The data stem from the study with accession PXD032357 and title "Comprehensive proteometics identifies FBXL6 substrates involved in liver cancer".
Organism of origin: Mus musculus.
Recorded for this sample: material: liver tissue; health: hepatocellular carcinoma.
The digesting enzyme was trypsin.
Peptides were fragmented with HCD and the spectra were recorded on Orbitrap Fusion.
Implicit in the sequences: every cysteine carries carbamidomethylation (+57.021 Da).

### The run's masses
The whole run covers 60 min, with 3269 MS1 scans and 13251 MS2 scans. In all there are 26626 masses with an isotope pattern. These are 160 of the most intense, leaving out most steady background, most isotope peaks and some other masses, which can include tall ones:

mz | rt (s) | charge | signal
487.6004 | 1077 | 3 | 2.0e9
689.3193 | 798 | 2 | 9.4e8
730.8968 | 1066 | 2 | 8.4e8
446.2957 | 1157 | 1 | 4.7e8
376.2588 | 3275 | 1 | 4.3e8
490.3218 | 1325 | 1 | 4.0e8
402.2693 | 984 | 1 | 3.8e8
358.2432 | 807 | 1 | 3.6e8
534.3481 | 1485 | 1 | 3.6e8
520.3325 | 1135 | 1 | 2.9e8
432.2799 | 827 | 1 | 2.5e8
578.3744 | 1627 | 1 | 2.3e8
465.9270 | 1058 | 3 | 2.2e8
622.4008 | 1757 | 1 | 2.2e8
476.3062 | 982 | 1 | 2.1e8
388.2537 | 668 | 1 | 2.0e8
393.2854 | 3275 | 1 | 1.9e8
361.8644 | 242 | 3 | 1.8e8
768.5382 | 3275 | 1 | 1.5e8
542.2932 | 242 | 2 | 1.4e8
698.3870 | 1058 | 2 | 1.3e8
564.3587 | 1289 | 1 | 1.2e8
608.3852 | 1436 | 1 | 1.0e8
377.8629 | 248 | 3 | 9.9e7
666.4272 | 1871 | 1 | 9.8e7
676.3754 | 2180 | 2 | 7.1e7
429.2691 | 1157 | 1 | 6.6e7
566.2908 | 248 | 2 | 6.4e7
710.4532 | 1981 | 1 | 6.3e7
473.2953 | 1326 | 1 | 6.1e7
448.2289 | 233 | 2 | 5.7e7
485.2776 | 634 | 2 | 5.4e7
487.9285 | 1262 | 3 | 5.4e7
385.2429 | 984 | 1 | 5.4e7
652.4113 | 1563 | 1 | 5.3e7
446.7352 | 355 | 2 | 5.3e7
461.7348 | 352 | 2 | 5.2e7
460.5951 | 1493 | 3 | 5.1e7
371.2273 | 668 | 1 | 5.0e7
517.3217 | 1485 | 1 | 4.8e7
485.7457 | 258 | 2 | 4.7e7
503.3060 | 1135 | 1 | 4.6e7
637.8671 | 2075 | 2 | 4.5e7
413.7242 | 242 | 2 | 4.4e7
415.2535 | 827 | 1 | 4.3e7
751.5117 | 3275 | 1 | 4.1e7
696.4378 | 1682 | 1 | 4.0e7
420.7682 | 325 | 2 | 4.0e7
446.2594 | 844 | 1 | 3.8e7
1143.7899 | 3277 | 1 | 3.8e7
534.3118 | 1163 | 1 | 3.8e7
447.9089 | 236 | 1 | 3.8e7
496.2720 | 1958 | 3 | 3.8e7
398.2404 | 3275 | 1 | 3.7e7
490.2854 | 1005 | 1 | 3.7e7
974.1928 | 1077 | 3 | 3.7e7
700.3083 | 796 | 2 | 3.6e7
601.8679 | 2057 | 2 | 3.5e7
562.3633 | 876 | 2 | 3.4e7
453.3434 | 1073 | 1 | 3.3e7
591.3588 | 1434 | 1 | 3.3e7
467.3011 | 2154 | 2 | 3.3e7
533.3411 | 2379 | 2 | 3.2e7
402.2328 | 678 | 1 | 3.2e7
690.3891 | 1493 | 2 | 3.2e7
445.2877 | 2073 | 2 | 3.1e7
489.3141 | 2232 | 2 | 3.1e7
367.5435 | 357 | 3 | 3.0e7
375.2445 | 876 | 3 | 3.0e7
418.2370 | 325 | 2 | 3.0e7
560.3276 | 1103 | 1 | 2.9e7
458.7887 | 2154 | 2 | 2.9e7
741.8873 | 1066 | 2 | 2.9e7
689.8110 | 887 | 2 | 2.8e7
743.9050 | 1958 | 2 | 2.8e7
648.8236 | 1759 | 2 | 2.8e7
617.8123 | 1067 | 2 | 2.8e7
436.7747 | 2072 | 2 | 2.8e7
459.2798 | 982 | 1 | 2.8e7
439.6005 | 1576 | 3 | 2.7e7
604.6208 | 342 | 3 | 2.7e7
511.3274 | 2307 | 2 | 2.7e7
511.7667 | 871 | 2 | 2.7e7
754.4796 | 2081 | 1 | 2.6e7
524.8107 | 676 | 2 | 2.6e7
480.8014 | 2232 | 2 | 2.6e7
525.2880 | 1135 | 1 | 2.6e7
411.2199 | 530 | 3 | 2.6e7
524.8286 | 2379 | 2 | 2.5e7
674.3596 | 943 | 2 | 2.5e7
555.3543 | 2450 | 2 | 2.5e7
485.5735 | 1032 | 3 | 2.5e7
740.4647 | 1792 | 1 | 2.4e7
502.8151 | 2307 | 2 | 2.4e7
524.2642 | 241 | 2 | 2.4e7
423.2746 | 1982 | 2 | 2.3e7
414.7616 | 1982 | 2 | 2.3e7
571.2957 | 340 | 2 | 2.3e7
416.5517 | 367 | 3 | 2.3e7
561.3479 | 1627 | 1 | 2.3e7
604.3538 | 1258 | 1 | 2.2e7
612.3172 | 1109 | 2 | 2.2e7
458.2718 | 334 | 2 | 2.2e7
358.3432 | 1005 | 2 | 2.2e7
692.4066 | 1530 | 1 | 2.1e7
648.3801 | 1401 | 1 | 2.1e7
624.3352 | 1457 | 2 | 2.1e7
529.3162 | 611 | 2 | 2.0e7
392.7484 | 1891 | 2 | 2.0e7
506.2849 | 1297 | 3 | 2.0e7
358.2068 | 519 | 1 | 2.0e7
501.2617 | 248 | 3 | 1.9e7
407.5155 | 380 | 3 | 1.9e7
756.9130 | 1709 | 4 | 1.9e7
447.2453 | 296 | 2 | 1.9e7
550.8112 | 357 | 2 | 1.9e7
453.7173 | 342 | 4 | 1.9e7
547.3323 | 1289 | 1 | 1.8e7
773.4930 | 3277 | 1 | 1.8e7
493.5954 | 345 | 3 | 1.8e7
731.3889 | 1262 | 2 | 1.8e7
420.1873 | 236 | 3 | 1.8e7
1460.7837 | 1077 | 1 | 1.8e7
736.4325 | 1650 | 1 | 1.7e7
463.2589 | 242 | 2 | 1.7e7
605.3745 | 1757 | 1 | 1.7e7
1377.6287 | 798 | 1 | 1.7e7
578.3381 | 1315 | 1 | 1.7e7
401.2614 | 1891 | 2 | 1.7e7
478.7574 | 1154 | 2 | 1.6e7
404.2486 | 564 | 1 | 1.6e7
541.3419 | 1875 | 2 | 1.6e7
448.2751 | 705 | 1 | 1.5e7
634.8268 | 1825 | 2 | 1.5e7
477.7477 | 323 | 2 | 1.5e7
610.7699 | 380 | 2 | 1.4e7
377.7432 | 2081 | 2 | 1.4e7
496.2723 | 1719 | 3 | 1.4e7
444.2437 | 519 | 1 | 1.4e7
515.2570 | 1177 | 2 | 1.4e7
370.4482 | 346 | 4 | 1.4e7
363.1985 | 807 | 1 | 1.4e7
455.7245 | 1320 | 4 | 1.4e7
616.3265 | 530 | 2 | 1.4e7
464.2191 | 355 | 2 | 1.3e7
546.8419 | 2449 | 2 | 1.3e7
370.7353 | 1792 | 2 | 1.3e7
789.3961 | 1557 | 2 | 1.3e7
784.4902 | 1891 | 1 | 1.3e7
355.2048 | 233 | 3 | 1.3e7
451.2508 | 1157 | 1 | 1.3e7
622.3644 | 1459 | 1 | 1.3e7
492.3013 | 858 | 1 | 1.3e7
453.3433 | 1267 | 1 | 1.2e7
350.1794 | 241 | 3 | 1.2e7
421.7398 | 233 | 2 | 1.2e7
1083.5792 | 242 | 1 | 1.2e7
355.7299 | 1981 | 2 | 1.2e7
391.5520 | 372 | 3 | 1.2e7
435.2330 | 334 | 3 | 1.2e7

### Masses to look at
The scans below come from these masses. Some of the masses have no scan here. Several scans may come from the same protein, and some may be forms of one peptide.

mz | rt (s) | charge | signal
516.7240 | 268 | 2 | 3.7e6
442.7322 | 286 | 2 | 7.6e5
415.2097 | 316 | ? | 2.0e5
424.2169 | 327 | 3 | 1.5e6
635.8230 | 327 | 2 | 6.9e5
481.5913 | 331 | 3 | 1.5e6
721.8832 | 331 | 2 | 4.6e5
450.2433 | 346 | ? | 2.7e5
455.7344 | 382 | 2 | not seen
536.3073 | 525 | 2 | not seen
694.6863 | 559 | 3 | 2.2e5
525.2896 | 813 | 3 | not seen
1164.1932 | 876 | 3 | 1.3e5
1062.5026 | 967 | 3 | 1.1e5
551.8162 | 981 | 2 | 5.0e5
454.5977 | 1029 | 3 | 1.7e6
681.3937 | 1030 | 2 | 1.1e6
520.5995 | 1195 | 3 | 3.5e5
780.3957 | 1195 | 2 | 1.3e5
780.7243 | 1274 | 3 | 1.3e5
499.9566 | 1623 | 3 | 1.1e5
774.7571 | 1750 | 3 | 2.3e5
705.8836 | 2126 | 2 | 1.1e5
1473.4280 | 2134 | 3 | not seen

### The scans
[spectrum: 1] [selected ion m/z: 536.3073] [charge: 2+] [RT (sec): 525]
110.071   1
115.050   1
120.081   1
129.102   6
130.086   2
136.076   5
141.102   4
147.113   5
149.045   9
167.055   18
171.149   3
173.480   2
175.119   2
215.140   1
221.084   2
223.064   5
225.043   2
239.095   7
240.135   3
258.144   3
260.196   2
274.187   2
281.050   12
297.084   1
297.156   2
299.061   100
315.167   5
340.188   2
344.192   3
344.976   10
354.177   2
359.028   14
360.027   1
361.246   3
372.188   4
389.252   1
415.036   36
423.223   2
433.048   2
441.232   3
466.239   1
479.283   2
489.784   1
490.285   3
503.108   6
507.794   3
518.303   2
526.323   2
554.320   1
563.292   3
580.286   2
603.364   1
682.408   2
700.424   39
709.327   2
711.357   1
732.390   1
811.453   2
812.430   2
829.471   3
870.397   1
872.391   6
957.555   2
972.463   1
Fragment ions: y1 147.113, y2 260.196, y3 361.246, y4 490.285, y5 603.364, y6 700.424, y7 829.471, b2 372.188, b5 711.357, b6 812.430, y1-H2O 129.102, y1-NH3 130.086, y6-H2O 682.408, y7-H2O 811.453, b2-H2O 354.177, a2 344.192
Call: K[GG]EPLETLK [confident, 99%]

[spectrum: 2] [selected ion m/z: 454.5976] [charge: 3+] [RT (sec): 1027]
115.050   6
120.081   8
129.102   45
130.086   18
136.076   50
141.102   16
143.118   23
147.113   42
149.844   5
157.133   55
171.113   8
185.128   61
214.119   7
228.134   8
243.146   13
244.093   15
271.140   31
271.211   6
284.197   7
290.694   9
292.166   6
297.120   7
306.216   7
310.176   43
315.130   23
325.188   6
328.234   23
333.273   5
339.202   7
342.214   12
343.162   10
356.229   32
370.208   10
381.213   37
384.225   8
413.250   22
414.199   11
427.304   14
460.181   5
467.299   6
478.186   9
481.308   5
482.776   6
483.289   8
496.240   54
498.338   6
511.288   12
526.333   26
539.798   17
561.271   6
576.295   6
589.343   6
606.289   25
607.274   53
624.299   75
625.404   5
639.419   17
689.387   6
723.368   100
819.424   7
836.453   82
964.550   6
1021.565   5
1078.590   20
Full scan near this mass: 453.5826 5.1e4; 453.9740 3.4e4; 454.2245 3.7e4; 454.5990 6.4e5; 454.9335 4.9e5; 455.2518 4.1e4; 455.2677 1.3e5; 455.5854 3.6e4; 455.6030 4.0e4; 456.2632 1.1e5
Fragment ions: y1 147.113, y2 310.176, y3 381.213, y4 496.240, y5 624.299, y6 723.368, y7 836.453, y8 1078.590, y8²⁺ 539.798, b2 185.128, b3 284.197, b4 526.333, b5 639.419, y1-H2O 129.102, y1-NH3 130.086, y2-H2O 292.166, y5-H2O 606.289, y5-NH3 607.274, y7-NH3 819.424, b8-NH3 964.550, b8-NH3²⁺ 482.776, a2 157.133, a4 498.338, int. AV-CO 143.118, int. AV 171.113, int. VQ 228.134, int. QD 244.093, int. QDA 315.130, int. K[GG]I-CO 328.234, int. VK[GG] 342.214, int. VQD 343.162, int. K[GG]I 356.229, int. AVK[GG] 413.250, int. VQDA 414.199, Y immonium 136.076
Call: IAVK[GG]IVQDAYK [confident, 99%]

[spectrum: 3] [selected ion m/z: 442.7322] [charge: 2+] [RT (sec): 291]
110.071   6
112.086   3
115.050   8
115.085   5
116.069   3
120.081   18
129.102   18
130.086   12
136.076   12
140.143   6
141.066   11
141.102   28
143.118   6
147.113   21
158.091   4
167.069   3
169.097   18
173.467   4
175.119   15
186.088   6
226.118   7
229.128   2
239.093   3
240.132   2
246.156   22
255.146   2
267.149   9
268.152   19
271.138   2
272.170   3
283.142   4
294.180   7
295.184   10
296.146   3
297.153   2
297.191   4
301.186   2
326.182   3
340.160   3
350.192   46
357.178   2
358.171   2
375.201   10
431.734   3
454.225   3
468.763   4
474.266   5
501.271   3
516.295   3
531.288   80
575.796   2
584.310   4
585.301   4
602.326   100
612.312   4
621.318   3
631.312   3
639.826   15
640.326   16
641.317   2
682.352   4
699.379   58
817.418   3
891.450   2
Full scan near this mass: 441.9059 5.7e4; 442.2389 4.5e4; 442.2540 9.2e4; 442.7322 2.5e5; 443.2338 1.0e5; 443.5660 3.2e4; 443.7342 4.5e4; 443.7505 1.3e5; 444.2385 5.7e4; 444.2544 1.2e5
Fragment ions: y1 175.119, y2 246.156, y3 375.201, y4 474.266, y5 531.288, y6 602.326, y7 699.379, y7²⁺ 350.192, b2 115.050, b3 186.088, b4 283.142, y2-NH3 229.128, y3-NH3 358.171, y6-H2O 584.310, y6-NH3 585.301, y7-NH3 682.352, a3 158.091, a4 255.146, int. AP-CO 141.102, int. AP 169.097, int. GAP 226.118, int. APA 240.132, int. GAPA 297.153, int. AGVE 357.178, R-NH3 immonium 112.086
Call: GGAPAGVEAR [confident, 99%]

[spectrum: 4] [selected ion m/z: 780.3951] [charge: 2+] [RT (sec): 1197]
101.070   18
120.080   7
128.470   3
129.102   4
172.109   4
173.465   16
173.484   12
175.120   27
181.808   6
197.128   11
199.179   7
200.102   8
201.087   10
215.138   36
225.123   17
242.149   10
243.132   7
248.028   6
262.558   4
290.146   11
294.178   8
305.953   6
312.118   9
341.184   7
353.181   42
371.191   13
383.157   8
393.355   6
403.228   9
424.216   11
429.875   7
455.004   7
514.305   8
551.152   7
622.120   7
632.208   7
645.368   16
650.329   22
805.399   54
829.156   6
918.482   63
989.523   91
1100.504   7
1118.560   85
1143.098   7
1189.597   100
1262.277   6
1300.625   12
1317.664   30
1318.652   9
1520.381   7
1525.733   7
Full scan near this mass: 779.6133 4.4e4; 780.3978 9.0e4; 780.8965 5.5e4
Fragment ions: y1 175.120, y2 290.146, y3 403.228, y4 645.368, y5 805.399, y6 918.482, y7 989.523, y8 1118.560, y9 1189.597, y10 1317.664, b2 243.132, b3 371.191, y10-NH3 1300.625, y10-H2O²⁺ 650.329, b2-H2O 225.123, b3-H2O 353.181, b4-H2O 424.216, a2 215.138, int. QA-CO 172.109, int. QA 200.102, int. AE 201.087, int. LQ 242.149, Q immonium 101.070
Call: ELQAEALCK[GG]LDR [confident, 99%]

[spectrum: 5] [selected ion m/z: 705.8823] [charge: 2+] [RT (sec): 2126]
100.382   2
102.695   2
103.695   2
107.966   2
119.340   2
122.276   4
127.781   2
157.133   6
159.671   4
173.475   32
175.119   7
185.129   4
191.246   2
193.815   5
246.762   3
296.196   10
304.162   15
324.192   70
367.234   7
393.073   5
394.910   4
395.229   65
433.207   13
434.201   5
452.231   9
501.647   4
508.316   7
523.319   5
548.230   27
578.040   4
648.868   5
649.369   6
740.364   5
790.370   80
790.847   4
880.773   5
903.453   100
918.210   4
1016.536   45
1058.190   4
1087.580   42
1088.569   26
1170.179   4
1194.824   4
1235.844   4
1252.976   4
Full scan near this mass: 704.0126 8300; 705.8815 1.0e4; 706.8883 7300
Fragment ions: y1 175.119, y2 304.162, y3 433.207, y4 548.230, y5 790.370, y6 903.453, y6²⁺ 452.231, y7 1016.536, y8 1087.580, b3 324.192, b4 395.229, b5 508.316, a3 296.196, a4 367.234, int. AL-CO 157.133, int. AL 185.129
Call: [Gln->pyro-Glu]-QLVALLK[GG]DEER [confident, 99%]

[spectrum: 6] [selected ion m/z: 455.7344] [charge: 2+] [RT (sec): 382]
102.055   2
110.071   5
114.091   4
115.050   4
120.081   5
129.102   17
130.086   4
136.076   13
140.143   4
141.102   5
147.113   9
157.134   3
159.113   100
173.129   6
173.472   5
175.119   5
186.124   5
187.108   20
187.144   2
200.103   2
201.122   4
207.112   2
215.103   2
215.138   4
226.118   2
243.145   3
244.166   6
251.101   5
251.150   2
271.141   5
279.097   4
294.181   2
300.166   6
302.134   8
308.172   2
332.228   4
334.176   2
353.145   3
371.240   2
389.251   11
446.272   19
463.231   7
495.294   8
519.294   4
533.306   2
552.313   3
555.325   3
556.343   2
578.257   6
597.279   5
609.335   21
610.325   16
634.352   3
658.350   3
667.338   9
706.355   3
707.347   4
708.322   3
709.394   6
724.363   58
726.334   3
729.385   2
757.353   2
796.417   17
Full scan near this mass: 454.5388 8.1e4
Fragment ions: y1 147.113, y2 389.251, y3 446.272, y4 609.335, y5 724.363, b2 187.108, b3 302.134, y1-H2O 129.102, y1-NH3 130.086, y2-H2O 371.240, y5-H2O 706.355, a2 159.113, int. VD 215.103, int. DY-CO 251.101, int. DY 279.097, int. GK[GG] 300.166, int. YGK[GG] 463.231, int. DYGK[GG] 578.257, Y immonium 136.076
Call: SVDYGK[GG]K [confident, 99%]

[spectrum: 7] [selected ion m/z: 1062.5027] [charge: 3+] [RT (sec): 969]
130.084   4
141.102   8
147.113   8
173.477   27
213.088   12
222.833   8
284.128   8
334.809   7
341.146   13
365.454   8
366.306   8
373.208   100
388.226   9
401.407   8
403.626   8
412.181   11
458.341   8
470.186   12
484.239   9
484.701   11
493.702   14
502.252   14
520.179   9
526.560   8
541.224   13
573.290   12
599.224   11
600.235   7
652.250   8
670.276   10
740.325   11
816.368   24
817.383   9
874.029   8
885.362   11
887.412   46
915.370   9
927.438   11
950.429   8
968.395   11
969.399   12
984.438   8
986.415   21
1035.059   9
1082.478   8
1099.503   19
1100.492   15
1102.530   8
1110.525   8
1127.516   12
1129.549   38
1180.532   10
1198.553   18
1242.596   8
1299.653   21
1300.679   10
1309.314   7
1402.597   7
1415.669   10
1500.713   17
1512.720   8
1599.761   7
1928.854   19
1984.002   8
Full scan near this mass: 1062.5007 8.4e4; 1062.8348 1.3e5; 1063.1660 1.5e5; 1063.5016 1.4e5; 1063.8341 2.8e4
Fragment ions: y1 147.113, y3 373.208, y4 502.252, y5 573.290, y7 816.368, y8 887.412, y9 1129.549, y11 1299.653, y13 1500.713, b3 284.128, b4 412.181, b5 541.224, b6 670.276, b8 885.362, b9 986.415, b10 1099.503, b11 1198.553, y4-H2O 484.239, y17-NH3²⁺ 950.429, b6-H2O 652.250, b9-H2O 968.395, b9-NH3 969.399, b10-NH3 1082.478, b11-H2O 1180.532, a2 141.102, int. PD 213.088, int. PDQ 341.146, int. PDQE 470.186
Call: APDQEETNTLVANTSNSNGLK[GG]ADQAEPEK [confident, 99%]

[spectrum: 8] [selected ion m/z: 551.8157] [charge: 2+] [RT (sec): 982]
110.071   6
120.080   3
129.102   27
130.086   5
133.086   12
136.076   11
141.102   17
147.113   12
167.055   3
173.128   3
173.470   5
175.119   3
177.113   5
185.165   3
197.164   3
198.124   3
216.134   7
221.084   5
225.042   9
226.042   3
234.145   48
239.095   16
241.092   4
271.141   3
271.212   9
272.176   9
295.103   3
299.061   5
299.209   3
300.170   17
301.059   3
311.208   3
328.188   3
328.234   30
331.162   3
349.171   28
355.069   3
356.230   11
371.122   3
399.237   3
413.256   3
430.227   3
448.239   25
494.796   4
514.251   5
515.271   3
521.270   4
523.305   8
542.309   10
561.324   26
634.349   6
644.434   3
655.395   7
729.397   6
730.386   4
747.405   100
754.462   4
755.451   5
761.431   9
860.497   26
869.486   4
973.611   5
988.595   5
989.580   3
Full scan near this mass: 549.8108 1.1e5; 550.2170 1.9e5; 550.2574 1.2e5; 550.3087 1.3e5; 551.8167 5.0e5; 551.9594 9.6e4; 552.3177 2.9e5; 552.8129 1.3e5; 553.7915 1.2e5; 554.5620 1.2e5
Fragment ions: y1 147.113, y2 234.145, y3 349.171, y4 448.239, y5 561.324, y6 747.405, y7 860.497, b2 356.230, b3 542.309, b4 655.395, b5 754.462, b6 869.486, y1-H2O 129.102, y1-NH3 130.086, y2-H2O 216.134, y3-H2O 331.162, y4-H2O 430.227, y6-H2O 729.397, a2 328.234, int. IW-CO 272.176, int. IW 300.170, int. LVD 328.188, int. WLV 399.237, int. IWL 413.256
Call: K[GG]IWLVDSK [confident, 99%]

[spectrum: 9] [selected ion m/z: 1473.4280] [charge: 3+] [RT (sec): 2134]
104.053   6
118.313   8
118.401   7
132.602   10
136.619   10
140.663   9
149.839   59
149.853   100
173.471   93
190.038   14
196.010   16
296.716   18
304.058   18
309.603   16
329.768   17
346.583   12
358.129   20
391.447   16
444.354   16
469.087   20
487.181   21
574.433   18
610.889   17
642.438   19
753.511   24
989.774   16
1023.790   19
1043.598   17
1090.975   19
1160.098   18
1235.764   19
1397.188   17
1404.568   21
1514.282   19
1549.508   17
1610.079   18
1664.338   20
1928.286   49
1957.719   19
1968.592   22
Fragment ions: none
Call: unknown

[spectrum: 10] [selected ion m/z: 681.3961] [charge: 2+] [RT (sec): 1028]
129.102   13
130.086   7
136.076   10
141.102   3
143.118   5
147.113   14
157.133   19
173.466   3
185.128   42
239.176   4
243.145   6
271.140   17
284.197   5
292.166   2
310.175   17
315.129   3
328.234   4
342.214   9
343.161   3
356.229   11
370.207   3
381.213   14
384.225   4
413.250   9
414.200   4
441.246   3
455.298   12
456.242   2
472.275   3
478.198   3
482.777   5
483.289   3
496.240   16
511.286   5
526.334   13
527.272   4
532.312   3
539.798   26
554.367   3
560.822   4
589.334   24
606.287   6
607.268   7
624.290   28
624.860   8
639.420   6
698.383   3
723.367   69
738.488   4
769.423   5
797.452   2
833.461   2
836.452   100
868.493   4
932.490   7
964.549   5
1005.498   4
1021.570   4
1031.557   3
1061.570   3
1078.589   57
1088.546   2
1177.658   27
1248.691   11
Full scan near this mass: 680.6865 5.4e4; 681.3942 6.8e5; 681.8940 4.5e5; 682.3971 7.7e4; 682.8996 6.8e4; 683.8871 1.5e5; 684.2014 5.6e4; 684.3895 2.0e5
The same neutral mass as scan 2, at another charge and at about the same time. Recurring here: that scan's y1, y2, y3, y4, y6, y7, y8 and y8²⁺.
Fragment ions: y1 147.113, y2 310.175, y3 381.213, y4 496.240, y6 723.367, y7 836.452, y8 1078.589, y8²⁺ 539.798, y9 1177.658, y9²⁺ 589.334, y10 1248.691, b2 185.128, b3 284.197, b4 526.334, b5 639.420, b6 738.488, y1-H2O 129.102, y1-NH3 130.086, y2-H2O 292.166, y5-H2O 606.287, y5-NH3 607.268, y8-NH3 1061.570, b8-NH3 964.549, b8-NH3²⁺ 482.777, a2 157.133, int. QDA 315.129, int. K[GG]I-CO 328.234, int. VK[GG] 342.214, int. VQD 343.161, int. K[GG]I 356.229, int. AVK[GG] 413.250, int. VQDA 414.200, int. VK[GG]I 455.298, int. IVQD 456.242, int. VK[GG]IV 554.367, Y immonium 136.076
Call: IAVK[GG]IVQDAYK [confident, 99%]

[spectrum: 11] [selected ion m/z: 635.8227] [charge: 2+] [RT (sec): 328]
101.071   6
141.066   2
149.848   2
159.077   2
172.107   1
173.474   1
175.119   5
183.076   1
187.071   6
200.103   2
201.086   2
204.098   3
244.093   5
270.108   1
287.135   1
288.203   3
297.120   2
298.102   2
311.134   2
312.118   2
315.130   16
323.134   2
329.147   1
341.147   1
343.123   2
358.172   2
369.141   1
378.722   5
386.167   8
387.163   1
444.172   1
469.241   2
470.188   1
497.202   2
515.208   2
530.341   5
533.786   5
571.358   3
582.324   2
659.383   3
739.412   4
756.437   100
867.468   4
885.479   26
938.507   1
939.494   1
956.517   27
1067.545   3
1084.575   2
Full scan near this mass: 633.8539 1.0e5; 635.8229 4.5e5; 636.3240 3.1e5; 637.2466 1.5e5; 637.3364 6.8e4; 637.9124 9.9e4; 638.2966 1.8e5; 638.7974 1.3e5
Fragment ions: y1 175.119, y2 288.203, y3 530.341, y4 659.383, y5 756.437, y5²⁺ 378.722, y6 885.479, y7 956.517, y8 1084.575, b2 187.071, b3 315.130, b4 386.167, b5 515.208, y5-NH3 739.412, y6-H2O 867.468, y7-H2O 938.507, y7-NH3 939.494, y8-NH3 1067.545, y8-H2O²⁺ 533.786, b3-H2O 297.120, b3-NH3 298.102, b4-NH3 369.141, b5-H2O 497.202, a2 159.077, a3 287.135, a4 358.172, int. QA-CO 172.107, int. AE-H2O 183.076, int. QA 200.103, int. AE 201.086, int. DQ 244.093, int. QAE-H2O 311.134, int. QAE 329.147, int. DQAE 444.172, int. PEK[GG] 469.241, int. PEK[GG]L 582.324, Q immonium 101.071
Call: ADQAEPEK[GG]LR [confident, 99%]

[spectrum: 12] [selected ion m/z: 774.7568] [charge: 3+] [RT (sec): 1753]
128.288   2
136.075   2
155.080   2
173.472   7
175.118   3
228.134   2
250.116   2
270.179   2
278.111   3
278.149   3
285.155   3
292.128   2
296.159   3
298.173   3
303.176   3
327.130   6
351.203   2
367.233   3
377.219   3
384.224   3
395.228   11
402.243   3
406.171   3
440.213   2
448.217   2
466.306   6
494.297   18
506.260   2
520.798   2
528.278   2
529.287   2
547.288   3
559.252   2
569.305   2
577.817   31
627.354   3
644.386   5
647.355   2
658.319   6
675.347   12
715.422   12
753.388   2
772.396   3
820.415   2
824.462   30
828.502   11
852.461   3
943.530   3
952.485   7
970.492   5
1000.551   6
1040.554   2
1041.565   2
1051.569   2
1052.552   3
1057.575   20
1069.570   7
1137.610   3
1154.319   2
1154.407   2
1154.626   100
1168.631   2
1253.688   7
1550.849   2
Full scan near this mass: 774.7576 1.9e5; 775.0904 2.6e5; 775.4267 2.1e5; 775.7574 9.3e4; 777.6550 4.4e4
Fragment ions: y1 175.118, y2 303.176, y3 402.243, y4 644.386, y5 715.422, y6 828.502, y7 943.530, y8 1000.551, y9 1057.575, y9²⁺ 529.287, y10 1154.626, y10²⁺ 577.817, y11 1253.688, y11²⁺ 627.354, y14 1550.849, y15²⁺ 824.462, b3 270.179, b4 384.224, b5 547.288, b6 675.347, b7 772.396, b9 970.492, b10 1069.570, b11 1168.631, y9-NH3 1040.554, y10-NH3 1137.610, y10-NH3²⁺ 569.305, b6-NH3 658.319, b9-H2O 952.485, b10-H2O 1051.569, b10-NH3 1052.552, a10 1041.565, int. PG 155.080, int. IN 228.134, int. NY-CO 250.116, int. NY 278.111, int. PPT-H2O 278.149, int. GIN 285.155, int. YQ 292.128, int. PPT 296.159, int. PTV 298.173, int. PGGD 327.130, int. PPTV 395.228, int. NYQ 406.171, int. PGGDL 440.213, int. GINY 448.217, int. PPTVV 494.297, Y immonium 136.075
Call: VGINYQPPTVVPGGDLAK[GG]VQR [confident, 99%]

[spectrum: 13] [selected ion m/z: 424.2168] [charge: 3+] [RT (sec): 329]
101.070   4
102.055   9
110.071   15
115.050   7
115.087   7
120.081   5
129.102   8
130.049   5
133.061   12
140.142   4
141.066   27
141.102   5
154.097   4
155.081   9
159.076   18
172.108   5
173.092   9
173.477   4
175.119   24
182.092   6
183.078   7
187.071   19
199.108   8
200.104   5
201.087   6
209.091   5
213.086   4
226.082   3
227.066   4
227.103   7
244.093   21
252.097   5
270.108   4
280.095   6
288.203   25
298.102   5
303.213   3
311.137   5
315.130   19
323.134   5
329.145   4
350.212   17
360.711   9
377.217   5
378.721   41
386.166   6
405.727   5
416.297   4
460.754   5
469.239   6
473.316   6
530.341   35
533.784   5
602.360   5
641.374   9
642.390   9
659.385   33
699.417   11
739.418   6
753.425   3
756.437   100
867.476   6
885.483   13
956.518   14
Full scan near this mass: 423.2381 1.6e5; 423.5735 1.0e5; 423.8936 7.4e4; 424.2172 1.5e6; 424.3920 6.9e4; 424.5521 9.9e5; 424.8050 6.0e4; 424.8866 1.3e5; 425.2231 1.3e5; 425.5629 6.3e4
Same neutral mass as scan 11, in a different charge state and at about the same time. Shared peaks include that scan's y1, y2, y3, y4, y5, y5²⁺, y6 and y7.
Fragment ions: y1 175.119, y2 288.203, y3 530.341, y4 659.385, y5 756.437, y5²⁺ 378.721, y6 885.483, y7 956.518, b2 187.071, b3 315.130, b4 386.166, y4-H2O 641.374, y6-H2O 867.476, y8-H2O²⁺ 533.784, b3-NH3 298.102, a2 159.076, int. QA-CO 172.108, int. AE-CO 173.092, int. AE-H2O 183.078, int. EP-CO 199.108, int. QA 200.104, int. AE 201.087, int. EP-H2O 209.091, int. EP 227.103, int. DQ 244.093, int. QAE-H2O 311.137, int. QAE 329.145, int. PEK[GG] 469.239, Q immonium 101.070, E immonium 102.055
Call: ADQAEPEK[GG]LR [confident, 99%]

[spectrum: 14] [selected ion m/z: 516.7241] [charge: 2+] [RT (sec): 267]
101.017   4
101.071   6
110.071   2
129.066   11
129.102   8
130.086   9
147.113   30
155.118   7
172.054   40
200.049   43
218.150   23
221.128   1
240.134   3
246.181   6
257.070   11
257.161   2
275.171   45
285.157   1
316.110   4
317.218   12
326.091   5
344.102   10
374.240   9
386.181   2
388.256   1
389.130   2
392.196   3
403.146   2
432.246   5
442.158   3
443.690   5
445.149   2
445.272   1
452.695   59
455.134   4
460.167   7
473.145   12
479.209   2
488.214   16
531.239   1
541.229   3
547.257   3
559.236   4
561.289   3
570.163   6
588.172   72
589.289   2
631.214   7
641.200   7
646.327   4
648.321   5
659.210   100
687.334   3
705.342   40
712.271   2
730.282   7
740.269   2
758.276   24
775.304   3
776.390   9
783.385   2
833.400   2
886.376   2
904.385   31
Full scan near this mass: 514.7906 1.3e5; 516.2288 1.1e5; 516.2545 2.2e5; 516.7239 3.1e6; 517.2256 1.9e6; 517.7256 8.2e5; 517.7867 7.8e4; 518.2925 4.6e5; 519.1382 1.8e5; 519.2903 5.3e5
Fragment ions: none
Call: unassigned

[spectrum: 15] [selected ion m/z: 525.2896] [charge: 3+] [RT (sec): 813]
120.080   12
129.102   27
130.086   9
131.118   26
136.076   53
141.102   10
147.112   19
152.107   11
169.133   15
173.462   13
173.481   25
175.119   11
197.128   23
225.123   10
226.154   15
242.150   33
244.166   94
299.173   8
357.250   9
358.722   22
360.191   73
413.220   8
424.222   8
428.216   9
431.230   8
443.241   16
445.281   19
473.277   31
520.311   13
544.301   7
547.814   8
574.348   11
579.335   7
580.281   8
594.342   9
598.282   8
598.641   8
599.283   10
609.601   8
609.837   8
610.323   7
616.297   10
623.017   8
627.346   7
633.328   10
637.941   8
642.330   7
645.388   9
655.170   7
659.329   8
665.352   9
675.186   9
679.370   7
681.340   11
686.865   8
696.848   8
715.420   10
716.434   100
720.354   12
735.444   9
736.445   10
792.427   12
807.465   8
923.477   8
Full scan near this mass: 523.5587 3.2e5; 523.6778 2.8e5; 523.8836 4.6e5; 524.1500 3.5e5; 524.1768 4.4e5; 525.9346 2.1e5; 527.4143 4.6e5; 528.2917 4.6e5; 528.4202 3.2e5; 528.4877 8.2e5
Fragment ions: y1 147.112, y2 244.166, y3 357.250, y4 520.311, y6 716.434, y6²⁺ 358.722, b2 242.150, b3 299.173, b4 428.216, b6 616.297, y1-H2O 129.102, y1-NH3 130.086, y2-H2O 226.154, b2-NH3 225.123, b6-H2O 598.282, int. PVY 360.191, int. PVYI 473.277, Y immonium 136.076
Call: LQGESTK[GG]PVYIPK [confident, 99%]

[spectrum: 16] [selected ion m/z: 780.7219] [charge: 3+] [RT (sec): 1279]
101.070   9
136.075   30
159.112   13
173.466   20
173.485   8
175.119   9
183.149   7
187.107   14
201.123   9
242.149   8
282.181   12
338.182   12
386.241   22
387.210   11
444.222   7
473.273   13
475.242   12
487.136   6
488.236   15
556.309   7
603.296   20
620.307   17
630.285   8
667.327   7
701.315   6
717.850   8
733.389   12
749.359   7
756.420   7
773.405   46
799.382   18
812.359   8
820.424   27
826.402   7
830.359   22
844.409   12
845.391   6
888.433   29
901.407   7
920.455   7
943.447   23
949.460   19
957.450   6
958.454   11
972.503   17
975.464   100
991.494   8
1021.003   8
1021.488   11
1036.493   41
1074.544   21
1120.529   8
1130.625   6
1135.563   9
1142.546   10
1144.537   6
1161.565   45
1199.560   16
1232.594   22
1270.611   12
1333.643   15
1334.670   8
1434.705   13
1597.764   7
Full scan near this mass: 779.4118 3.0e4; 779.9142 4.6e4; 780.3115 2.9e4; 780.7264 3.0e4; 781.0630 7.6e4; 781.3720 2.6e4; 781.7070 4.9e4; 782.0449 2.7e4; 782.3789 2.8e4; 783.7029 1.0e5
Fragment ions: y1 175.119, y2 338.182, y3 475.242, y4 603.296, y6 773.405, y6²⁺ 387.210, y7 888.433, y8 975.464, y8²⁺ 488.236, y9 1074.544, y10 1161.565, y11 1232.594, y12 1333.643, y12²⁺ 667.327, y13 1434.705, y13²⁺ 717.850, y14 1597.764, y14²⁺ 799.382, y15²⁺ 920.455, y17²⁺ 1021.003, b2 187.107, y8-H2O 957.450, y10-NH3 1144.537, b3-H2O 282.181, a2 159.112, int. SL 201.123, int. LQ 242.149, int. SNK[GG] 444.222, Q immonium 101.070, Y immonium 136.075
Call: VSLSNK[GG]YTTASVSDGLQHYR [confident, 99%]

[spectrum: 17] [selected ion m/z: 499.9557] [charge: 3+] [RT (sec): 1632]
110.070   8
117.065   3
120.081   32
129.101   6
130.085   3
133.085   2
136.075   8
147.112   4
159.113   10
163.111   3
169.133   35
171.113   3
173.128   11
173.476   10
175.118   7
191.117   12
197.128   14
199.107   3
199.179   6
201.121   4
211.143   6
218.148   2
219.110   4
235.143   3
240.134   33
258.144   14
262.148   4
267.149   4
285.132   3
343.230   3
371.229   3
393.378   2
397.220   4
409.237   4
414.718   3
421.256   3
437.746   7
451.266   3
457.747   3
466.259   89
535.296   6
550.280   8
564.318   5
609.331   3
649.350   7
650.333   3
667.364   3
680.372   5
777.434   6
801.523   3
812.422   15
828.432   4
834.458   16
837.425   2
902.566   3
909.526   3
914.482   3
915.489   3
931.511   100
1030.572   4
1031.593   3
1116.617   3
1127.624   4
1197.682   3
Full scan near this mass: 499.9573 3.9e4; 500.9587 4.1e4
Fragment ions: y1 175.118, y3 421.256, y4 535.296, y5 777.434, y6 834.458, y7 931.511, y7²⁺ 466.259, y8 1030.572, y9 1127.624, y9²⁺ 564.318, b3 258.144, b4 371.229, y7-NH3 914.482, y7-NH3²⁺ 457.747, b3-H2O 240.134, a2 117.065, a4 343.230, int. PV-CO 169.133, int. SL-CO 173.128, int. PV 197.128, int. SL 201.121, int. LP 211.143, int. PGK[GG] 397.220, F immonium 120.081, y7-NH3 13C 915.489
Call: GSLLPVPGK[GG]NFVR [confident, 99%]

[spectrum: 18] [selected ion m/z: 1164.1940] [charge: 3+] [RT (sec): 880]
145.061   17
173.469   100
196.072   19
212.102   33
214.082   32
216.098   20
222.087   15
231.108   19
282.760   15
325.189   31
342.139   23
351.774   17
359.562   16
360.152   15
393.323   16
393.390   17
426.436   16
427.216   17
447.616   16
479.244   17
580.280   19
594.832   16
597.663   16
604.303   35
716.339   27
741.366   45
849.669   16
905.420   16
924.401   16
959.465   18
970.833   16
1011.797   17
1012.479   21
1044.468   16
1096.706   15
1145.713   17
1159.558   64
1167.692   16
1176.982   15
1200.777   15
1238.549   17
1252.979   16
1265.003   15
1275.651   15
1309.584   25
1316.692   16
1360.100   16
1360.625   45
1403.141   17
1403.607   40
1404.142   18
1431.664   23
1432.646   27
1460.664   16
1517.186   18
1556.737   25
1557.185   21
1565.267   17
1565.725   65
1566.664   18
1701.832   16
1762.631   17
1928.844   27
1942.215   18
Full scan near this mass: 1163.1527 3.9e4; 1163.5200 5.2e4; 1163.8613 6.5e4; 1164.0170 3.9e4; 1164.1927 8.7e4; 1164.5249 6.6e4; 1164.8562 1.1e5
Fragment ions: y6 604.303, y7 741.366, y11 1159.558, y11²⁺ 580.280, y14 1360.625, y15 1431.664, y15²⁺ 716.339, y24²⁺ 1309.584, y25²⁺ 1360.100, y26²⁺ 1403.607, y28²⁺ 1517.186, y29²⁺ 1565.725, b2 145.061, b4 360.152, b3-H2O 214.082, b4-H2O 342.139, b30-H2O²⁺ 1557.185, int. PNL 325.189
Call: GSSQPNLSTSYSEQ[Deamidated]EYGK[GG]AGGSPASYHGSTSPR isolated at M+1 [probable, 85%] or GSSQPNLSTSYSEQEYGK[GG]AGGSPASYHGSTSPR isolated at M+2 [unlikely, 5%]

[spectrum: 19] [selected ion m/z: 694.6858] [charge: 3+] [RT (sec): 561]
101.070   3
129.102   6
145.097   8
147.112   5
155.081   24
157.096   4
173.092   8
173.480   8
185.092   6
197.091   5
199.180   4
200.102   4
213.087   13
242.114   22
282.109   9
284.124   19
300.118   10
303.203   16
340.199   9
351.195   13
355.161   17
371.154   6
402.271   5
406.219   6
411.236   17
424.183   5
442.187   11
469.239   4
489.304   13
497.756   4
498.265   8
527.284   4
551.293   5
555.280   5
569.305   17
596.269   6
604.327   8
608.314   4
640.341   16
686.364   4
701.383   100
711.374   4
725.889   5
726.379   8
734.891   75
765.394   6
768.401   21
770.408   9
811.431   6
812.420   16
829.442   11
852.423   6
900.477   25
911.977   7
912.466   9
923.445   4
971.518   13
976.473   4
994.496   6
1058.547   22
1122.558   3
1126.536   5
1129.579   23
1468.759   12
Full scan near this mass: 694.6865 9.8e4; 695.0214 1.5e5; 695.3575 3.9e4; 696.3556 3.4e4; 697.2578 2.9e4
Fragment ions: y1 147.112, y3 303.203, y4 402.271, y5 489.304, y6 604.327, y7 701.383, y7²⁺ 351.195, y8 829.442, y9 900.477, y10 971.518, y11 1058.547, y12 1129.579, y13²⁺ 686.364, y14²⁺ 734.891, y15²⁺ 770.408, y18³⁺ 608.314, b2 173.092, y1-H2O 129.102, y8-H2O 811.431, y8-NH3 812.420, y8-H2O²⁺ 406.219, y14-H2O²⁺ 725.889, y14-NH3²⁺ 726.379, b2-H2O 155.081, b3-H2O 242.114, b7-H2O 596.269, a2 145.097, int. VG 157.096, int. SP 185.092, int. AQ 200.102, int. PD 213.087, int. SPD-H2O 282.109, int. PDA 284.124, int. SPD 300.118, int. PK[GG] 340.199, int. PDAA 355.161, int. SPDA 371.154, int. APK[GG] 411.236, int. PK[GG]AS 498.265, int. PDSVGV 555.280, int. PK[GG]ASA 569.305, int. PK[GG]ASAA 640.341, Q immonium 101.070
Call: ATSPDAAPK[GG]ASAAQPDSVGVK [confident, 99%]

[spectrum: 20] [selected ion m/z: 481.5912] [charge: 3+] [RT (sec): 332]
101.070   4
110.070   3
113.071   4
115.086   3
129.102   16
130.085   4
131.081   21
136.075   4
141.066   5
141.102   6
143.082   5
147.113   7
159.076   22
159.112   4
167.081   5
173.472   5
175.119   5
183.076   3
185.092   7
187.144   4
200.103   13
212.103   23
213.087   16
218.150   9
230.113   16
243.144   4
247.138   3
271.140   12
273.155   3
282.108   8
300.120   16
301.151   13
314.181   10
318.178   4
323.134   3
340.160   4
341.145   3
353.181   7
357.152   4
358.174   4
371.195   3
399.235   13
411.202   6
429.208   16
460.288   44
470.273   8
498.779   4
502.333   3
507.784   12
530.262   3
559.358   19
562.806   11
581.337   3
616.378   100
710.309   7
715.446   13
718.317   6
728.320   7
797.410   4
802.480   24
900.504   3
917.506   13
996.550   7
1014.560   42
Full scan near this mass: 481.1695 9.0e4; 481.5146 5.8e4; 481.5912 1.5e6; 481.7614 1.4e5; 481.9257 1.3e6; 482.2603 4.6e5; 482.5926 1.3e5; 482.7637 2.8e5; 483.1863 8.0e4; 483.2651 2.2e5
Fragment ions: y1 147.113, y2 218.150, y3 460.288, y4 559.358, y5 616.378, y6 715.446, y7 802.480, y8 917.506, y9 1014.560, y9²⁺ 507.784, b2 159.076, b3 230.113, b4 301.151, b5 429.208, b8 728.320, y1-H2O 129.102, y1-NH3 130.085, y9-H2O 996.550, y9-H2O²⁺ 498.779, y10-H2O²⁺ 562.806, b2-H2O 141.066, b3-H2O 212.103, b5-H2O 411.202, b8-H2O 710.309, a2 131.081, a4 273.155, int. AA-CO 115.086, int. AA 143.082, int. PD-CO 185.092, int. AQ 200.103, int. PD 213.087, int. AAQ 271.140, int. PDS-H2O 282.108, int. PDS 300.120, int. K[GG]A 314.181, int. QPD 341.145, int. SAAQ 358.174, int. GVK[GG] 399.235, int. GVK[GG]A 470.273, Q immonium 101.070
Call: ASAAQPDSVGVK[GG]AK [confident, 99%]

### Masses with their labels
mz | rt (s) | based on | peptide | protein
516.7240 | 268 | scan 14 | unlabelled | -
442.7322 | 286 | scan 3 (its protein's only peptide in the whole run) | GGAPAGVEAR | Mtch1 (rests on one peptide)
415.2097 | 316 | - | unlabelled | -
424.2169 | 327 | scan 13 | ADQAEPEK[GG]LR | Slc30a1
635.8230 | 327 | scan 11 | ADQAEPEK[GG]LR | Slc30a1
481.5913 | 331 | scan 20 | ASAAQPDSVGVK[GG]AK | Trim25
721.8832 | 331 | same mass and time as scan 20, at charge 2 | ASAAQPDSVGVK[GG]AK | Trim25
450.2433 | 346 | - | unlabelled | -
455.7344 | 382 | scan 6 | SVDYGK[GG]K | Tuba1b (or a close relative)
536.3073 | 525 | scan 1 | K[GG]EPLETLK | Mtarc2 (or a close relative)
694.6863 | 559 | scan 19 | ATSPDAAPK[GG]ASAAQPDSVGVK | Trim25
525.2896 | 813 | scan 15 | LQGESTK[GG]PVYIPK | Trim25
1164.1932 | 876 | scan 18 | GSSQPNLSTSYSEQ[Deamidated]EYGK[GG]AGGSPASYHGSTSPR isolated at M+1 | Epn2
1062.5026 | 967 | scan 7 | APDQEETNTLVANTSNSNGLK[GG]ADQAEPEK | Slc30a1
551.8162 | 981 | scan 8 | K[GG]IWLVDSK | Me1
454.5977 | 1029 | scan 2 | IAVK[GG]IVQDAYK | Me1
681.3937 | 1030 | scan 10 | IAVK[GG]IVQDAYK | Me1
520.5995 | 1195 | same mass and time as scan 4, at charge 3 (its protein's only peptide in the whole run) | ELQAEALCK[GG]LDR | Bag1 (rests on one peptide)
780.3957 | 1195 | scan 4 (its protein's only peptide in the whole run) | ELQAEALCK[GG]LDR | Bag1 (rests on one peptide)
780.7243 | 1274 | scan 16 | VSLSNK[GG]YTTASVSDGLQHYR | Trim25
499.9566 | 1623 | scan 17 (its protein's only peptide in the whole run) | GSLLPVPGK[GG]NFVR | Yipf1 (rests on one peptide)
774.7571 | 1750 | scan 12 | VGINYQPPTVVPGGDLAK[GG]VQR | Tuba1b (or a close relative)
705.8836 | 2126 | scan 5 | [Gln->pyro-Glu]-QLVALLK[GG]DEER | Epn2
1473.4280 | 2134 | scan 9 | unlabelled | -

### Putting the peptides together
- Scans 2, 8 and 10: 2 peptides of NADP-dependent malic enzyme (Me1, P06801). These scans cover residues 330-337 and 513-523 of its 572 residues.
- Scans 5 and 18: 2 peptides of Epsin-2 (Epn2, Q8CHU3). These scans cover residues 129-139 and 171-203 of its 595 residues.
- Scans 6 and 12: 2 peptides of Tubulin alpha-1B chain (Tuba1b, P05213). These scans cover residues 158-164 and 353-373 of its 451 residues. Each could also come from a close relative.
- Scans 7, 11 and 13: 2 peptides of Proton-coupled zinc antiporter SLC30A1 (Slc30a1, Q60738). These scans cover residues 178-208 of its 503 residues.
- Scans 15, 16, 19 and 20: 4 peptides of E3 ubiquitin/ISG15 ligase TRIM25 (Trim25, Q61510). These scans cover residues 313-325, 422-444 and 475-494 of its 634 residues.